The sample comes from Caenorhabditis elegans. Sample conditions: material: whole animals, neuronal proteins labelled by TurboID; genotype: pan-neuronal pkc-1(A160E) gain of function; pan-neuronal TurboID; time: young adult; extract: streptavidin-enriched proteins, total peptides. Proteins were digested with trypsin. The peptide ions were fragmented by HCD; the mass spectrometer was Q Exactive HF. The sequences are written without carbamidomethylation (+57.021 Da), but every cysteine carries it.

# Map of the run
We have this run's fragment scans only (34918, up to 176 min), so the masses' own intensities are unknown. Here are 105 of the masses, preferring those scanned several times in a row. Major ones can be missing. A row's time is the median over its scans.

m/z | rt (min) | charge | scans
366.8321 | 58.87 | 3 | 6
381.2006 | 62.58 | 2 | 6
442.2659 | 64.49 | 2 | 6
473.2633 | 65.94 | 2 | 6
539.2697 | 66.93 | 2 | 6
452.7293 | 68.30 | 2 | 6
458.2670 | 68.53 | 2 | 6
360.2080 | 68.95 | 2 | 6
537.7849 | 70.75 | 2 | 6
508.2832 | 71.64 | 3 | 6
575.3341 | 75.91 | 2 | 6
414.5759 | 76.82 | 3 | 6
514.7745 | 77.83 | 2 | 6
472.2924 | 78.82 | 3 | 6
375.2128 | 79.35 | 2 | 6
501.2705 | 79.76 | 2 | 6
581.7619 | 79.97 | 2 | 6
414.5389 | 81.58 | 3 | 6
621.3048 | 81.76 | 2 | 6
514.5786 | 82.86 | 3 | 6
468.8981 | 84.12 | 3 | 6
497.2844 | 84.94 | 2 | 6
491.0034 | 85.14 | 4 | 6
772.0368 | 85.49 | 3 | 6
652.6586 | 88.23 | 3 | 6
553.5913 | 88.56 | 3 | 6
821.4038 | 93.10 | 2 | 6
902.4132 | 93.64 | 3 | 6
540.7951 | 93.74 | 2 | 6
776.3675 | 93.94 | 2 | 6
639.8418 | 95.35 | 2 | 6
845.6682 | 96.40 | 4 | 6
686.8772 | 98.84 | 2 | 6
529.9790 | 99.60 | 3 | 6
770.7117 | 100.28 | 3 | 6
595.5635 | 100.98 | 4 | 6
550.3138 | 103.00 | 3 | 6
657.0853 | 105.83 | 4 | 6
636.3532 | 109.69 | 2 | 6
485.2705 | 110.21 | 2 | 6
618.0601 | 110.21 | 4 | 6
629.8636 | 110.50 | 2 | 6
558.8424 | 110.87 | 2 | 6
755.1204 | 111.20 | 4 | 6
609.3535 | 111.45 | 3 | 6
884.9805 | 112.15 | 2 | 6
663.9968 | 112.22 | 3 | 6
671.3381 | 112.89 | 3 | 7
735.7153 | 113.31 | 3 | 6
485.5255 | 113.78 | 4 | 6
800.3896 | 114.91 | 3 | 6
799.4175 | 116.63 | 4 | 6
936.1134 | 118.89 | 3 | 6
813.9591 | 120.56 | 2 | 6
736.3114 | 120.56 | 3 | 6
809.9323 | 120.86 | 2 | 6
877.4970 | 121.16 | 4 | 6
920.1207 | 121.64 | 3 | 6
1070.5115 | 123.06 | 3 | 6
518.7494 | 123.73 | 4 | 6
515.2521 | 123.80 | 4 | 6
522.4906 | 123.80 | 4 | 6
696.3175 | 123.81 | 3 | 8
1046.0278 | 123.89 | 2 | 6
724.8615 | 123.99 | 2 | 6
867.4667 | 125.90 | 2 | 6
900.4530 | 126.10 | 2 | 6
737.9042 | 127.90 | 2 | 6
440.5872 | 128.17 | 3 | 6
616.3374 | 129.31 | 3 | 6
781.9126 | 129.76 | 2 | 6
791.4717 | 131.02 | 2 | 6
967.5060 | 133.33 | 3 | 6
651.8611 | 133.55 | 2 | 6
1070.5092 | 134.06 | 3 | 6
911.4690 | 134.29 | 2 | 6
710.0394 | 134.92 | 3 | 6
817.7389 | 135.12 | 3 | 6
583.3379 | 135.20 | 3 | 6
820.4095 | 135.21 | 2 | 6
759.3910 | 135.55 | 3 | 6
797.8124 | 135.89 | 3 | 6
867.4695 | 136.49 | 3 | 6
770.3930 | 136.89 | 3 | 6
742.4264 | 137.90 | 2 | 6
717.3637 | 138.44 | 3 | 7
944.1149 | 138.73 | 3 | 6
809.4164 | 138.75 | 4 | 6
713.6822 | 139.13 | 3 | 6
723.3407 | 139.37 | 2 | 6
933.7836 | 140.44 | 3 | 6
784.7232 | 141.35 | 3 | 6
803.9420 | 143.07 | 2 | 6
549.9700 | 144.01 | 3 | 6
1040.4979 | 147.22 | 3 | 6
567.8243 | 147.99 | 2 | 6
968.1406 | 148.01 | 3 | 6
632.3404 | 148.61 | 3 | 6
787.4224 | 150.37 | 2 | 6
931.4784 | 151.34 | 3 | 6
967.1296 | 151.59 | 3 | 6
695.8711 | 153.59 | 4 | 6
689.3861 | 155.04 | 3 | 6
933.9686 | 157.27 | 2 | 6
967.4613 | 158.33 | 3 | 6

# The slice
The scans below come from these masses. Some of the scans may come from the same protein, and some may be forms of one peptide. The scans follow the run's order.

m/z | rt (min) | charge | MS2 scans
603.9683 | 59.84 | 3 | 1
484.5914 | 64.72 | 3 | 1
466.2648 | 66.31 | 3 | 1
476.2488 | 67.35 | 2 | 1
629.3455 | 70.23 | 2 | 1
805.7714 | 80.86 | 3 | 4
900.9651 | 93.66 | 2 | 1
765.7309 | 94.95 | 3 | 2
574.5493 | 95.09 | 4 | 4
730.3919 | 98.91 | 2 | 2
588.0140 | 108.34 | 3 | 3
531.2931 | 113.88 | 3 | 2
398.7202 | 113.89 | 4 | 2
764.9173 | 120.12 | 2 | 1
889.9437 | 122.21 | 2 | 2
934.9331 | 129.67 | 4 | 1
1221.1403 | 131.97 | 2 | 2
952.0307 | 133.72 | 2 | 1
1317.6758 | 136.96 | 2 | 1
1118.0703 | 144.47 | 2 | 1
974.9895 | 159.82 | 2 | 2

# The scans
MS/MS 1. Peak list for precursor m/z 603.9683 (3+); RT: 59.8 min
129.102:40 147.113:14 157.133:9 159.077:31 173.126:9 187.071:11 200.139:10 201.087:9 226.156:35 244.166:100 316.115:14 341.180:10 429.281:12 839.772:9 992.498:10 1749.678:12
What it could be:
- DAEASTPKEPEAPKDPK (prob. 90%)
Assigned peaks:
| m/z | ion |
|---|---|
| 129.102 | y1-H2O |
| 147.113 | y1 |
| 159.077 | a2 |
| 187.071 | b2 |
| 201.087 | AE internal |
| 226.156 | y2-H2O |
| 244.166 | y2 |
| 316.115 | b3 |
| 341.180 | y3-H2O |
| 992.498 | y9-H2O |

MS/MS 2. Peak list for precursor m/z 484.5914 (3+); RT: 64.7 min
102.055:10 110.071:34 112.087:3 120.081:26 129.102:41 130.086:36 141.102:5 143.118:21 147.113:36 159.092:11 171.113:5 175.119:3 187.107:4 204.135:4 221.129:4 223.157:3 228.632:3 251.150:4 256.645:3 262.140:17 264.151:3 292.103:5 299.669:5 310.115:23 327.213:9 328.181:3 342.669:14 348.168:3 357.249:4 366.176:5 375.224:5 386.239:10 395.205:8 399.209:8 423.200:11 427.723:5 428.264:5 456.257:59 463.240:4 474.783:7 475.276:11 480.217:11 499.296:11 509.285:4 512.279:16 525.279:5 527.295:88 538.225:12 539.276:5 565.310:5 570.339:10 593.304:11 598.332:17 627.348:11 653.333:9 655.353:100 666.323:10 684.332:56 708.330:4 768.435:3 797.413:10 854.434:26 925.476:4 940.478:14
What it could be:
- RVAEAAGLGDHIDK (prob. 99%)
Assigned peaks:
| m/z | ion |
|---|---|
| 102.055 | imm. E |
| 110.071 | imm. H |
| 112.087 | imm. R-NH3 |
| 120.081 | b2-NH3++ |
| 129.102 | y1-H2O |
| 130.086 | y1-NH3 |
| 143.118 | VA-CO internal |
| 147.113 | y1 |
| 171.113 | VA internal |
| 223.157 | HI-CO internal |
| 228.632 | b4++ |
| 251.150 | HI internal |
| 256.645 | y4++ |
| 262.140 | y2 |
| 264.151 | b5++ |
| 299.669 | b6++ |
| 310.115 | GDH internal |
| 327.213 | b3 |
| 328.181 | b7++ |
| 342.669 | y6++ |
| 366.176 | DHI internal |
| 375.224 | y3 |
| 399.209 | y7++ |
| 423.200 | LGDH internal |
| 427.723 | y8++ |
| 428.264 | a4 |
| 456.257 | b4 |
| 463.240 | y9++ |
| 499.296 | a5 |
| 509.285 | b5-H2O |
| 512.279 | y4 |
| 527.295 | b5 |
| 539.276 | b11++ |
| 570.339 | a6 |
| 598.332 | b6 |
| 653.333 | b13++ |
| 655.353 | b7 |
| 666.323 | y6-H2O |
| 684.332 | y6 |
| 768.435 | b8 |
| 797.413 | y7 |
| 854.434 | y8 |
| 925.476 | y9 |
| 940.478 | b10 |

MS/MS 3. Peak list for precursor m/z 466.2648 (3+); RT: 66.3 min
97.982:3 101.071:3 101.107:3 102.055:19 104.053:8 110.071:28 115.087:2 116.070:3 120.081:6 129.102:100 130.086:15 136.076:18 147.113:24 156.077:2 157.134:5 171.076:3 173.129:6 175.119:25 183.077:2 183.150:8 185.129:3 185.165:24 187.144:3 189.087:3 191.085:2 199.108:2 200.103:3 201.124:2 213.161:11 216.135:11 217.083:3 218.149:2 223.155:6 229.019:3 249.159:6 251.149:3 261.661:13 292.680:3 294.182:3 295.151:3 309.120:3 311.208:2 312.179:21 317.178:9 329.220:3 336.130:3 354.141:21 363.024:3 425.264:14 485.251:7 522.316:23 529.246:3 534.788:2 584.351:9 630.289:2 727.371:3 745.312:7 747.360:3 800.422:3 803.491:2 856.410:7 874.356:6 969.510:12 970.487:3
What it could be:
- SKLVLEENHSIK (prob. 99%)
Assigned peaks:
| m/z | ion |
|---|---|
| 101.107 | imm. K |
| 102.055 | imm. E |
| 110.071 | imm. H |
| 129.102 | y1-H2O |
| 130.086 | y1-NH3 |
| 147.113 | y1 |
| 199.108 | b2-NH3 |
| 216.135 | b2 |
| 311.208 | b3-H2O |
| 329.220 | b3 |
| 485.251 | y8++ |
| 534.788 | y9++ |
| 727.371 | y6 |
| 856.410 | y7 |
| 969.510 | y8 |

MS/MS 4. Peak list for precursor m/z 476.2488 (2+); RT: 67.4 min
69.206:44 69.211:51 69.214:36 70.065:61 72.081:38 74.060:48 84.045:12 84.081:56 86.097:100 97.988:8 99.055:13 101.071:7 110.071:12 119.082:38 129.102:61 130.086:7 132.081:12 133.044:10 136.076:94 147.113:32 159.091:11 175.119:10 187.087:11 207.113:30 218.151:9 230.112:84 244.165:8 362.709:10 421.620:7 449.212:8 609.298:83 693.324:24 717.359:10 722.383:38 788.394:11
What it could be:
- TQLPSYSR (prob. 40%)
Assigned peaks:
| m/z | ion |
|---|---|
| 70.065 | imm. P |
| 74.060 | a1 |
| 84.045 | imm. Q-NH3 |
| 86.097 | imm. L/I |
| 101.071 | imm. Q |
| 136.076 | imm. Y |
| 175.119 | y1 |
| 230.112 | b2 |
| 609.298 | y5 |
| 722.383 | y6 |

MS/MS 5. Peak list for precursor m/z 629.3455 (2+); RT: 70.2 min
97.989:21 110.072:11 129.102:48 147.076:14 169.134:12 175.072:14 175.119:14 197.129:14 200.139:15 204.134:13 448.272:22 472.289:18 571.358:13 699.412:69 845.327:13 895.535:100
What it could be:
- SSSTPVGAVPVTR (prob. 99%)
Assigned peaks:
| m/z | ion |
|---|---|
| 147.076 | a2 |
| 169.134 | PV-CO internal |
| 175.072 | b2 |
| 175.119 | y1 |
| 197.129 | PV internal |
| 448.272 | y9++ |
| 472.289 | y4 |
| 571.358 | y5 |
| 699.412 | y7 |
| 895.535 | y9 |

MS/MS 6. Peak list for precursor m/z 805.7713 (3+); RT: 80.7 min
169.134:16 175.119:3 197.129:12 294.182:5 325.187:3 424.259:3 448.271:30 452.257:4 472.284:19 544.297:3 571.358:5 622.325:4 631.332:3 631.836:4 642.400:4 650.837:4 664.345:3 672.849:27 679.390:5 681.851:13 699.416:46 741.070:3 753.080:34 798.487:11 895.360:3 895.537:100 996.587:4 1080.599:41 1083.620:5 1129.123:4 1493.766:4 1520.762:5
Compared with scan 5, the neutral mass is about 1157.62 Da heavier. Recurring here: that scan's y1, y4, y5, y7, y9 and y9++.
What it could be:
- SAPPVARPPSTPSSSTPVGAVPVTR (prob. 99%)
Assigned peaks:
| m/z | ion |
|---|---|
| 169.134 | PV-CO internal |
| 175.119 | y1 |
| 197.129 | PV internal |
| 294.182 | PPV internal |
| 325.187 | PVGA internal |
| 424.259 | a5 |
| 448.271 | y9++ |
| 452.257 | b5 |
| 472.284 | y4 |
| 571.358 | y5 |
| 642.400 | y6 |
| 679.390 | b7 |
| 699.416 | y7 |
| 753.080 | y23+++ |
| 798.487 | y8 |
| 895.537 | y9 |
| 996.587 | y10 |
| 1080.599 | y22++ |
| 1083.620 | y11 |
| 1129.123 | y23++ |
| 1520.762 | b16 |

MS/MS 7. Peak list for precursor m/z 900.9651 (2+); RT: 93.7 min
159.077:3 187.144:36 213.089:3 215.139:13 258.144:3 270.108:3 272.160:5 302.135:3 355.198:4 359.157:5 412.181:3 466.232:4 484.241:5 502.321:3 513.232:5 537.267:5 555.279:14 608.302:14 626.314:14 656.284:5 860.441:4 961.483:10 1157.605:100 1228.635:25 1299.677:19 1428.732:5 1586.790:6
What it could be:
- TLGTEAAPVTNEDLLEK (prob. 99%)
Assigned peaks:
| m/z | ion |
|---|---|
| 159.077 | GT internal |
| 187.144 | a2 |
| 215.139 | b2 |
| 258.144 | y2-H2O |
| 272.160 | b3 |
| 302.135 | TEA internal |
| 355.198 | b4-H2O |
| 359.157 | GTEA internal |
| 484.241 | b5-H2O |
| 502.321 | y4 |
| 555.279 | b6-H2O |
| 626.314 | b7-H2O |
| 656.284 | PVTNED internal |
| 860.441 | y7 |
| 961.483 | y8 |
| 1157.605 | y10 |
| 1228.635 | y11 |
| 1299.677 | y12 |
| 1428.732 | y13 |
| 1586.790 | y15 |

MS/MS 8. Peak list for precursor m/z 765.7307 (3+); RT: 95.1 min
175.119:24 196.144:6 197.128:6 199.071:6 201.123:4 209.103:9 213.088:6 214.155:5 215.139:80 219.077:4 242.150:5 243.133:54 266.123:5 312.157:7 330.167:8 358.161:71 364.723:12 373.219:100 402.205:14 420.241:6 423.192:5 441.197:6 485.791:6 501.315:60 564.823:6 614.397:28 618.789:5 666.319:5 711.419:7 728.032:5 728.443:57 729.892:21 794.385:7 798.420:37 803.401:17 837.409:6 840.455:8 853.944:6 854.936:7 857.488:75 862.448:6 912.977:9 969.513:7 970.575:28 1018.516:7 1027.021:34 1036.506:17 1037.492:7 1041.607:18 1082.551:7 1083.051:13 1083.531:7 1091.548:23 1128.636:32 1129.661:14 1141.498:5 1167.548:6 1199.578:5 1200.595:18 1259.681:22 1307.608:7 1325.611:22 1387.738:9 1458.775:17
What it could be:
- IEDLTQHAQMSAIENLKPTR (prob. 99%)
Assigned peaks:
| m/z | ion |
|---|---|
| 175.119 | y1 |
| 209.103 | HA internal |
| 215.139 | a2 |
| 243.133 | b2 |
| 266.123 | QH internal |
| 330.167 | a3 |
| 358.161 | b3 |
| 364.723 | y6++ |
| 373.219 | y3 |
| 420.241 | y7-H2O++ |
| 485.791 | y8++ |
| 501.315 | y4 |
| 564.823 | y10++ |
| 614.397 | y5 |
| 618.789 | b11-H2O++ |
| 711.419 | y6-NH3 |
| 728.032 | y19+++ |
| 728.443 | y6 |
| 729.892 | y13++ |
| 798.420 | y14++ |
| 837.409 | b7 |
| 840.455 | y7-NH3 |
| 853.944 | y15-NH3++ |
| 857.488 | y7 |
| 862.448 | y15++ |
| 912.977 | y16++ |
| 969.513 | y17++ |
| 970.575 | y8 |
| 1018.516 | y18-NH3++ |
| 1027.021 | y18++ |
| 1036.506 | b9 |
| 1041.607 | y9 |
| 1082.551 | y19-H2O++ |
| 1083.051 | y19-NH3++ |
| 1091.548 | y19++ |
| 1128.636 | y10 |
| 1167.548 | b10 |
| 1259.681 | y11 |
| 1307.608 | b12-H2O |
| 1325.611 | b12 |
| 1387.738 | y12 |
| 1458.775 | y13 |

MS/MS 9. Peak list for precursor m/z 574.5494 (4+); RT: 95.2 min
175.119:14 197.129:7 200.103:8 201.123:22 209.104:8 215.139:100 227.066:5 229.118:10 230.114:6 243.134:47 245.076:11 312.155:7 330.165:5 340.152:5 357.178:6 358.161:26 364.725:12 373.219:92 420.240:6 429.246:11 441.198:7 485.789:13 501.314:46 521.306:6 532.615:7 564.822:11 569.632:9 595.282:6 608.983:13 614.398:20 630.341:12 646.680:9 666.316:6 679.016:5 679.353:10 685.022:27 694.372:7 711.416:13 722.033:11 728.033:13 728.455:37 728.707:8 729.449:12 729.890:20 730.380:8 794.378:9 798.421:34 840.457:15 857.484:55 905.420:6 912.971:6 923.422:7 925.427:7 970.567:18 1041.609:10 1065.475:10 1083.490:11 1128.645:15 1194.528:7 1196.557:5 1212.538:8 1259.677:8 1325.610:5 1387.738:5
The same neutral mass as scan 8, in a different charge state and at about the same time. The peaks in common include scan 8's y10, y10++, y11, y12, y13++, y14++, y16++ and y19+++.
What it could be:
- IEDLTQHAQMSAIENLKPTR (prob. 99%)
Assigned peaks:
| m/z | ion |
|---|---|
| 175.119 | y1 |
| 200.103 | AQ internal |
| 201.123 | DL-CO internal |
| 209.104 | HA internal |
| 215.139 | a2 |
| 227.066 | ED-H2O internal |
| 229.118 | DL internal |
| 230.114 | TQ internal |
| 243.134 | b2 |
| 245.076 | ED internal |
| 330.165 | a3 |
| 340.152 | b3-H2O |
| 357.178 | IEN internal |
| 358.161 | b3 |
| 364.725 | y6++ |
| 373.219 | y3 |
| 420.240 | y7-H2O++ |
| 429.246 | y7++ |
| 485.789 | y8++ |
| 501.314 | y4 |
| 521.306 | y9++ |
| 532.615 | y14+++ |
| 564.822 | y10++ |
| 608.983 | y16+++ |
| 614.398 | y5 |
| 630.341 | y11++ |
| 646.680 | y17+++ |
| 685.022 | y18+++ |
| 694.372 | y12++ |
| 711.416 | y6-NH3 |
| 728.033 | y19+++ |
| 729.890 | y13++ |
| 798.421 | y14++ |
| 840.457 | y7-NH3 |
| 857.484 | y7 |
| 912.971 | y16++ |
| 970.567 | y8 |
| 1041.609 | y9 |
| 1128.645 | y10 |
| 1259.677 | y11 |
| 1325.610 | b12 |
| 1387.738 | y12 |

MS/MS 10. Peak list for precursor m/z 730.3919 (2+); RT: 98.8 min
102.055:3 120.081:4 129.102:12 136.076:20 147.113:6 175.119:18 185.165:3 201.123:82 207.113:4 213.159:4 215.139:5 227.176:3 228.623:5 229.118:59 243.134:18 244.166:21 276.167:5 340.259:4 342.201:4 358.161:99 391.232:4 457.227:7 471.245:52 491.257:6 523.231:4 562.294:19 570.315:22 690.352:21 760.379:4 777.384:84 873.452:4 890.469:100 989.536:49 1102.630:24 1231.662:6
What it could be:
- DIELVISQANTTR (prob. 99%)
Assigned peaks:
| m/z | ion |
|---|---|
| 102.055 | imm. E |
| 175.119 | y1 |
| 185.165 | LV-CO internal |
| 201.123 | a2 |
| 213.159 | LV internal |
| 215.139 | IE-CO internal |
| 229.118 | b2 |
| 243.134 | IE internal |
| 276.167 | y2 |
| 342.201 | ELV internal |
| 358.161 | b3 |
| 471.245 | b4 |
| 491.257 | y4 |
| 562.294 | y5 |
| 570.315 | b5 |
| 690.352 | y6 |
| 777.384 | y7 |
| 890.469 | y8 |
| 989.536 | y9 |
| 1102.630 | y10 |
| 1231.662 | y11 |

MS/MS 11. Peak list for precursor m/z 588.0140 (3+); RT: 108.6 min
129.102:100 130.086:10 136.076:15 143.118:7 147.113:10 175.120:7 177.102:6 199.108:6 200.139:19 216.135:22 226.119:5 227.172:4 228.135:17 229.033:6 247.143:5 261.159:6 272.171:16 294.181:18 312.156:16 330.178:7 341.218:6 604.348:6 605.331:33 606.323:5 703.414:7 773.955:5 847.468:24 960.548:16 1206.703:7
What it could be:
- SKNILFVINKPDVFK (prob. 99%)
Assigned peaks:
| m/z | ion |
|---|---|
| 129.102 | y1-H2O |
| 130.086 | y1-NH3 |
| 147.113 | y1 |
| 199.108 | b2-NH3 |
| 200.139 | NI-CO internal |
| 216.135 | b2 |
| 228.135 | NI internal |
| 247.143 | FV internal |
| 261.159 | LF internal |
| 294.181 | y2 |
| 312.156 | PDV internal |
| 330.178 | b3 |
| 341.218 | NIL internal |
| 605.331 | y5 |
| 703.414 | b6 |
| 773.955 | y13++ |
| 847.468 | y7 |
| 960.548 | y8 |

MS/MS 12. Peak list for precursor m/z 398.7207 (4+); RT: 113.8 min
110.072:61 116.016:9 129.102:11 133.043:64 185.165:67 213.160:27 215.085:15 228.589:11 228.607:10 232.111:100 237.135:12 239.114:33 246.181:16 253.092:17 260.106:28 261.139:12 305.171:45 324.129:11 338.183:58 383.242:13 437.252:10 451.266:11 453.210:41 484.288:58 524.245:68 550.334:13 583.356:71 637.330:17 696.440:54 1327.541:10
What it could be:
- SLHDALCVLVTHVK (prob. 99%)
Assigned peaks:
| m/z | ion |
|---|---|
| 110.072 | imm. H |
| 129.102 | y1-H2O |
| 133.043 | imm. C(cam) |
| 185.165 | VL-CO internal |
| 213.160 | VL internal |
| 232.111 | CV-CO internal |
| 237.135 | HV internal |
| 239.114 | TH internal |
| 246.181 | y2 |
| 253.092 | HD internal |
| 260.106 | CV internal |
| 324.129 | HDA internal |
| 338.183 | b3 |
| 383.242 | y3 |
| 437.252 | VTHV internal |
| 451.266 | LVTH internal |
| 453.210 | b4 |
| 484.288 | y4 |
| 524.245 | b5 |
| 583.356 | y5 |
| 637.330 | b6 |
| 696.440 | y6 |

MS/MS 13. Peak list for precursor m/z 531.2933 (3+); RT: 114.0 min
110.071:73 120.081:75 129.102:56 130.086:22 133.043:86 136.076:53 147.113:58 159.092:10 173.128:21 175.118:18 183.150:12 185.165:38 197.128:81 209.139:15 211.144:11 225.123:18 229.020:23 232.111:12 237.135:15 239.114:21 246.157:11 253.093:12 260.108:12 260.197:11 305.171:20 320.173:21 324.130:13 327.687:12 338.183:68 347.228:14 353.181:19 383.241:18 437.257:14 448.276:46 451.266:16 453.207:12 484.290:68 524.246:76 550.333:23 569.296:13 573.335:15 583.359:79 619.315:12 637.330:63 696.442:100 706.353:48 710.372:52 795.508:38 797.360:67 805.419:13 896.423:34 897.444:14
Same neutral mass as scan 12, at another charge and at about the same time. The peaks in common include scan 12's b3, b4, b5, b6, y3, y4, y5 and y6.
What it could be:
- SLHDALCVLVTHVK (prob. 99%)
Assigned peaks:
| m/z | ion |
|---|---|
| 110.071 | imm. H |
| 129.102 | y1-H2O |
| 130.086 | y1-NH3 |
| 133.043 | imm. C(cam) |
| 147.113 | y1 |
| 173.128 | a2 |
| 209.139 | HV-CO internal |
| 232.111 | CV-CO internal |
| 237.135 | HV internal |
| 239.114 | TH internal |
| 253.093 | HD internal |
| 260.108 | CV internal |
| 320.173 | b3-H2O |
| 324.130 | HDA internal |
| 338.183 | b3 |
| 383.241 | y3 |
| 451.266 | LVTH internal |
| 453.207 | b4 |
| 484.290 | y4 |
| 524.246 | b5 |
| 583.359 | y5 |
| 619.315 | b6-H2O |
| 637.330 | b6 |
| 696.442 | y6 |
| 795.508 | y7 |
| 797.360 | b7 |
| 896.423 | b8 |

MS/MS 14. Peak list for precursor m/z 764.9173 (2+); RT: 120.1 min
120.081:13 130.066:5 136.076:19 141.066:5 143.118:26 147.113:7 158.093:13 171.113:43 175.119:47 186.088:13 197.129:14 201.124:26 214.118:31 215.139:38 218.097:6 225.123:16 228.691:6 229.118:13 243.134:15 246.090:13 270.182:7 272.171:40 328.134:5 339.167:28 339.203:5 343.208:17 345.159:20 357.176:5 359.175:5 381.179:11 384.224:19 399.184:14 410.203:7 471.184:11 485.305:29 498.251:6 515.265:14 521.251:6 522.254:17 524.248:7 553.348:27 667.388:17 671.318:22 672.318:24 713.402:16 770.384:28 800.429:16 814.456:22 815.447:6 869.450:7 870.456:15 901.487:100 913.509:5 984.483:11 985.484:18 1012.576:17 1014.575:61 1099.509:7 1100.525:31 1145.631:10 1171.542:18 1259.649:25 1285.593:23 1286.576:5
What it could be:
- AVVNMISFNPIAPR (prob. 99%)
Assigned peaks:
| m/z | ion |
|---|---|
| 120.081 | imm. F |
| 143.118 | a2 |
| 158.093 | y1-NH3 |
| 171.113 | b2 |
| 175.119 | y1 |
| 201.124 | IS internal |
| 214.118 | VN internal |
| 218.097 | NM-CO internal |
| 246.090 | NM internal |
| 270.182 | b3 |
| 272.171 | y2 |
| 343.208 | y3 |
| 345.159 | VNM internal |
| 359.175 | NMI internal |
| 384.224 | b4 |
| 515.265 | b5 |
| 553.348 | y5 |
| 667.388 | y6 |
| 814.456 | y7 |
| 901.487 | y8 |
| 1014.575 | y9 |
| 1259.649 | y11 |

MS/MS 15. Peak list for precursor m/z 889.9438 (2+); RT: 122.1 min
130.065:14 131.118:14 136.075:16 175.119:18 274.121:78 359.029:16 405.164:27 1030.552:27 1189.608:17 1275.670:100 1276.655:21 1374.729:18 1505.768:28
What it could be:
- LCMVSSAAEATEQILR (prob. 90%)
Assigned peaks:
| m/z | ion |
|---|---|
| 175.119 | y1 |
| 274.121 | b2 |
| 405.164 | b3 |
| 1030.552 | y9 |
| 1275.670 | y12 |
| 1374.729 | y13 |
| 1505.768 | y14 |

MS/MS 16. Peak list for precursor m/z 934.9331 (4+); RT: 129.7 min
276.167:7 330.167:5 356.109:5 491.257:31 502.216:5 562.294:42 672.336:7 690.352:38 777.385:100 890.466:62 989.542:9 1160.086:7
Relative to scan 10, this peptide measures about 2276.93 Da heavier. The peaks in common include that scan's y2, y4, y5, y6, y7, y8 and y9.
What it could be:
- TVEEDENEDVEEDSTGIEEKDIELVISQANTTR (prob. 90%)
Assigned peaks:
| m/z | ion |
|---|---|
| 276.167 | y2 |
| 330.167 | b3 |
| 491.257 | y4 |
| 502.216 | EEKD internal |
| 562.294 | y5 |
| 672.336 | y6-H2O |
| 690.352 | y6 |
| 777.385 | y7 |
| 890.466 | y8 |
| 989.542 | y9 |
| 1160.086 | y21++ |

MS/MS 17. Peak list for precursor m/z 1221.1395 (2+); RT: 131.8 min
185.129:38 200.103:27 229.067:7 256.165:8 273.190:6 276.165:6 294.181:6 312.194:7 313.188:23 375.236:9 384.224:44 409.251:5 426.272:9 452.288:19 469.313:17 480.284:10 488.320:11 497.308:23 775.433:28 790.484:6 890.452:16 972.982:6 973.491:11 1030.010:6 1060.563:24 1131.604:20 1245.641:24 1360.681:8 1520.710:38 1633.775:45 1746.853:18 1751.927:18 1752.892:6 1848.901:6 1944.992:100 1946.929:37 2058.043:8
What it could be:
- ALAQLPTIICDNAGLDSAELVTR (prob. 99%)
Assigned peaks:
| m/z | ion |
|---|---|
| 185.129 | b2 |
| 200.103 | AQ internal |
| 256.165 | b3 |
| 276.165 | y2 |
| 294.181 | LPT-H2O internal |
| 312.194 | LPT internal |
| 313.188 | LAQ internal |
| 375.236 | y3 |
| 384.224 | b4 |
| 426.272 | LAQL internal |
| 469.313 | a5 |
| 480.284 | b5-NH3 |
| 488.320 | y4 |
| 497.308 | b5 |
| 775.433 | y7 |
| 790.484 | b8-H2O |
| 890.452 | y8 |
| 972.982 | y18++ |
| 973.491 | y18++ iso1 |
| 1060.563 | y10 |
| 1131.604 | y11 |
| 1245.641 | y12 |
| 1360.681 | y13 |
| 1520.710 | y14 |
| 1633.775 | y15 |
| 1746.853 | y16 |
| 1944.992 | y18 |
| 2058.043 | y19 |

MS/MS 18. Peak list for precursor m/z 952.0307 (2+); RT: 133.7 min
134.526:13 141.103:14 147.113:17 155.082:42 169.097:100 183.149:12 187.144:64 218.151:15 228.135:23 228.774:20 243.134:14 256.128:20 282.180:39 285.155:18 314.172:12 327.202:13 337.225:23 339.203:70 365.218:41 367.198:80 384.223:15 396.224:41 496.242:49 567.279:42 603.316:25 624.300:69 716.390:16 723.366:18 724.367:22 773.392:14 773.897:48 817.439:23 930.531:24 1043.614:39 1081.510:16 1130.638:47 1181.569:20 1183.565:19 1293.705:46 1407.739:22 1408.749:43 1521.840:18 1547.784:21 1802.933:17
What it could be:
- TIPAINYSLLTLNDNLK (prob. 99%)
Assigned peaks:
| m/z | ion |
|---|---|
| 147.113 | y1 |
| 187.144 | a2 |
| 282.180 | IPA internal |
| 365.218 | b4-H2O |
| 396.224 | PAIN internal |
| 603.316 | y5 |
| 716.390 | y6 |
| 817.439 | y7 |
| 930.531 | y8 |
| 1043.614 | y9 |
| 1130.638 | y10 |
| 1293.705 | y11 |
| 1407.739 | y12 |

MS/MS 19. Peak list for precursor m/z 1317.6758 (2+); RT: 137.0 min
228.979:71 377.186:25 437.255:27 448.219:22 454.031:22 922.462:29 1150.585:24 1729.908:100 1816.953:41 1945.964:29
What it could be:
- AAAYALQESPVVNAVLDENEIVYR (prob. 90%)
Assigned peaks:
| m/z | ion |
|---|---|
| 377.186 | b4 |
| 437.255 | y3 |
| 448.219 | b5 |
| 922.462 | y7 |
| 1150.585 | y9 |
| 1729.908 | y15 |
| 1816.953 | y16 |
| 1945.964 | y17 |

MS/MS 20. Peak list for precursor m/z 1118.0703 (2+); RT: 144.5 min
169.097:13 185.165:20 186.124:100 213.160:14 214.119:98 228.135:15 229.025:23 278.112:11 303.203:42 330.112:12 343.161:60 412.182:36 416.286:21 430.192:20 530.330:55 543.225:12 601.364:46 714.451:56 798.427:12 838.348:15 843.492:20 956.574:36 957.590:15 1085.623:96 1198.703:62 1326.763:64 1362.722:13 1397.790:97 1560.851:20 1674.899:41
What it could be:
- NVESMNYAQIELELANLGVK (prob. 99%)
Assigned peaks:
| m/z | ion |
|---|---|
| 186.124 | a2 |
| 214.119 | b2 |
| 228.135 | NL internal |
| 278.112 | NY internal |
| 303.203 | y3 |
| 343.161 | b3 |
| 412.182 | b4-H2O |
| 416.286 | y4 |
| 430.192 | b4 |
| 530.330 | y5 |
| 543.225 | b5-H2O |
| 601.364 | y6 |
| 714.451 | y7 |
| 838.348 | b7 |
| 843.492 | y8 |
| 956.574 | y9 |
| 1085.623 | y10 |
| 1198.703 | y11 |
| 1326.763 | y12 |
| 1397.790 | y13 |
| 1560.851 | y14 |
| 1674.899 | y15 |

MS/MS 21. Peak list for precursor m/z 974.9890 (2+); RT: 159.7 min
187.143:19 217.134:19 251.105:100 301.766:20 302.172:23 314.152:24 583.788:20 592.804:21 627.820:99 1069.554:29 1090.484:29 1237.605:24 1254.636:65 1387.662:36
What it could be:
- ALKEADNDIVNAIMSLTM (prob. 60%)
Assigned peaks:
| m/z | ion |
|---|---|
| 251.105 | y2 |
| 302.172 | SLT internal |
| 583.788 | b11-NH3++ |
| 627.820 | b12++ |
| 1069.554 | b10 |
| 1237.605 | b12-NH3 |
| 1254.636 | b12 |

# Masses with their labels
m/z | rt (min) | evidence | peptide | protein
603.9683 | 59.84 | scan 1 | DAEASTPKEPEAPKDPK | chdp-1
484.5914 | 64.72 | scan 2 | RVAEAAGLGDHIDK | icd-2
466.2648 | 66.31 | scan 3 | SKLVLEENHSIK | vit-2 (or a close relative)
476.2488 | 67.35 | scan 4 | TQLPSYSR (only a guess) | vit-2 (or a close relative), if the peptide is right
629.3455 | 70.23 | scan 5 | SSSTPVGAVPVTR | dlst-1
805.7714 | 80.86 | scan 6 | SAPPVARPPSTPSSSTPVGAVPVTR | dlst-1
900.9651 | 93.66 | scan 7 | TLGTEAAPVTNEDLLEK | chdp-1
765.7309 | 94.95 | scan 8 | IEDLTQHAQMSAIENLKPTR | icd-2
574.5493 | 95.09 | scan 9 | IEDLTQHAQMSAIENLKPTR | icd-2
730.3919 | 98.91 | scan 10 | DIELVISQANTTR | icd-2
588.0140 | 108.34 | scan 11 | SKNILFVINKPDVFK | icd-2
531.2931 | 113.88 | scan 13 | SLHDALCVLVTHVK | cct-2
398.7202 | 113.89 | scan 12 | SLHDALCVLVTHVK | cct-2
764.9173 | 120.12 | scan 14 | AVVNMISFNPIAPR | vit-2 (or a close relative)
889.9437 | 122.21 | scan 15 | LCMVSSAAEATEQILR | cct-2
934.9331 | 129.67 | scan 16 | TVEEDENEDVEEDSTGIEEKDIELVISQANTTR | icd-2
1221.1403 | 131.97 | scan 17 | ALAQLPTIICDNAGLDSAELVTR | cct-2
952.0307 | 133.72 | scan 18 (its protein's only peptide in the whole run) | TIPAINYSLLTLNDNLK | START domain-containing protein (Q9TYZ4) (rests on one peptide)
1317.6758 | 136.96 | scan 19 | AAAYALQESPVVNAVLDENEIVYR | dlst-1
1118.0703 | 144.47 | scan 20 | NVESMNYAQIELELANLGVK | dlst-1
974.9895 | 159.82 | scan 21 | ALKEADNDIVNAIMSLTM (uncertain) | icd-2, if the peptide is right

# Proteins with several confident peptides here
- Scans 1 and 7: 2 peptides of Calponin homology domain-containing protein (chdp-1, P91027). These scans cover residues 89-105 and 211-227 of its 338 residues.
- Scans 2, 8, 9, 10, 11 and 16: 5 peptides of Nascent polypeptide-associated complex subunit alpha (icd-2, Q86S66). These scans cover residues 38-51, 85-99, 114-133 and 140-172 of its 195 residues. Scan 21 may belong here too.
- Scans 3 and 14: 2 peptides of Vitellogenin-2 (vit-2, P05690). These scans cover residues 139-152 and 275-286 of its 1613 residues. Each could also come from a close relative. Scan 4 may belong here too.
- Scans 5, 6, 19 and 20: 4 peptides of Dihydrolipoyllysine-residue succinyltransferase component of 2-oxoglutarate dehydrogenase complex, mitochondrial (dlst-1, O45148). These scans cover residues 191-215, 299-322 and 344-363 of its 463 residues.
- Scans 12, 13, 15 and 17: 3 peptides of T-complex protein 1 subunit beta (cct-2, P47207). These scans cover residues 383-396, 436-458 and 495-510 of its 529 residues.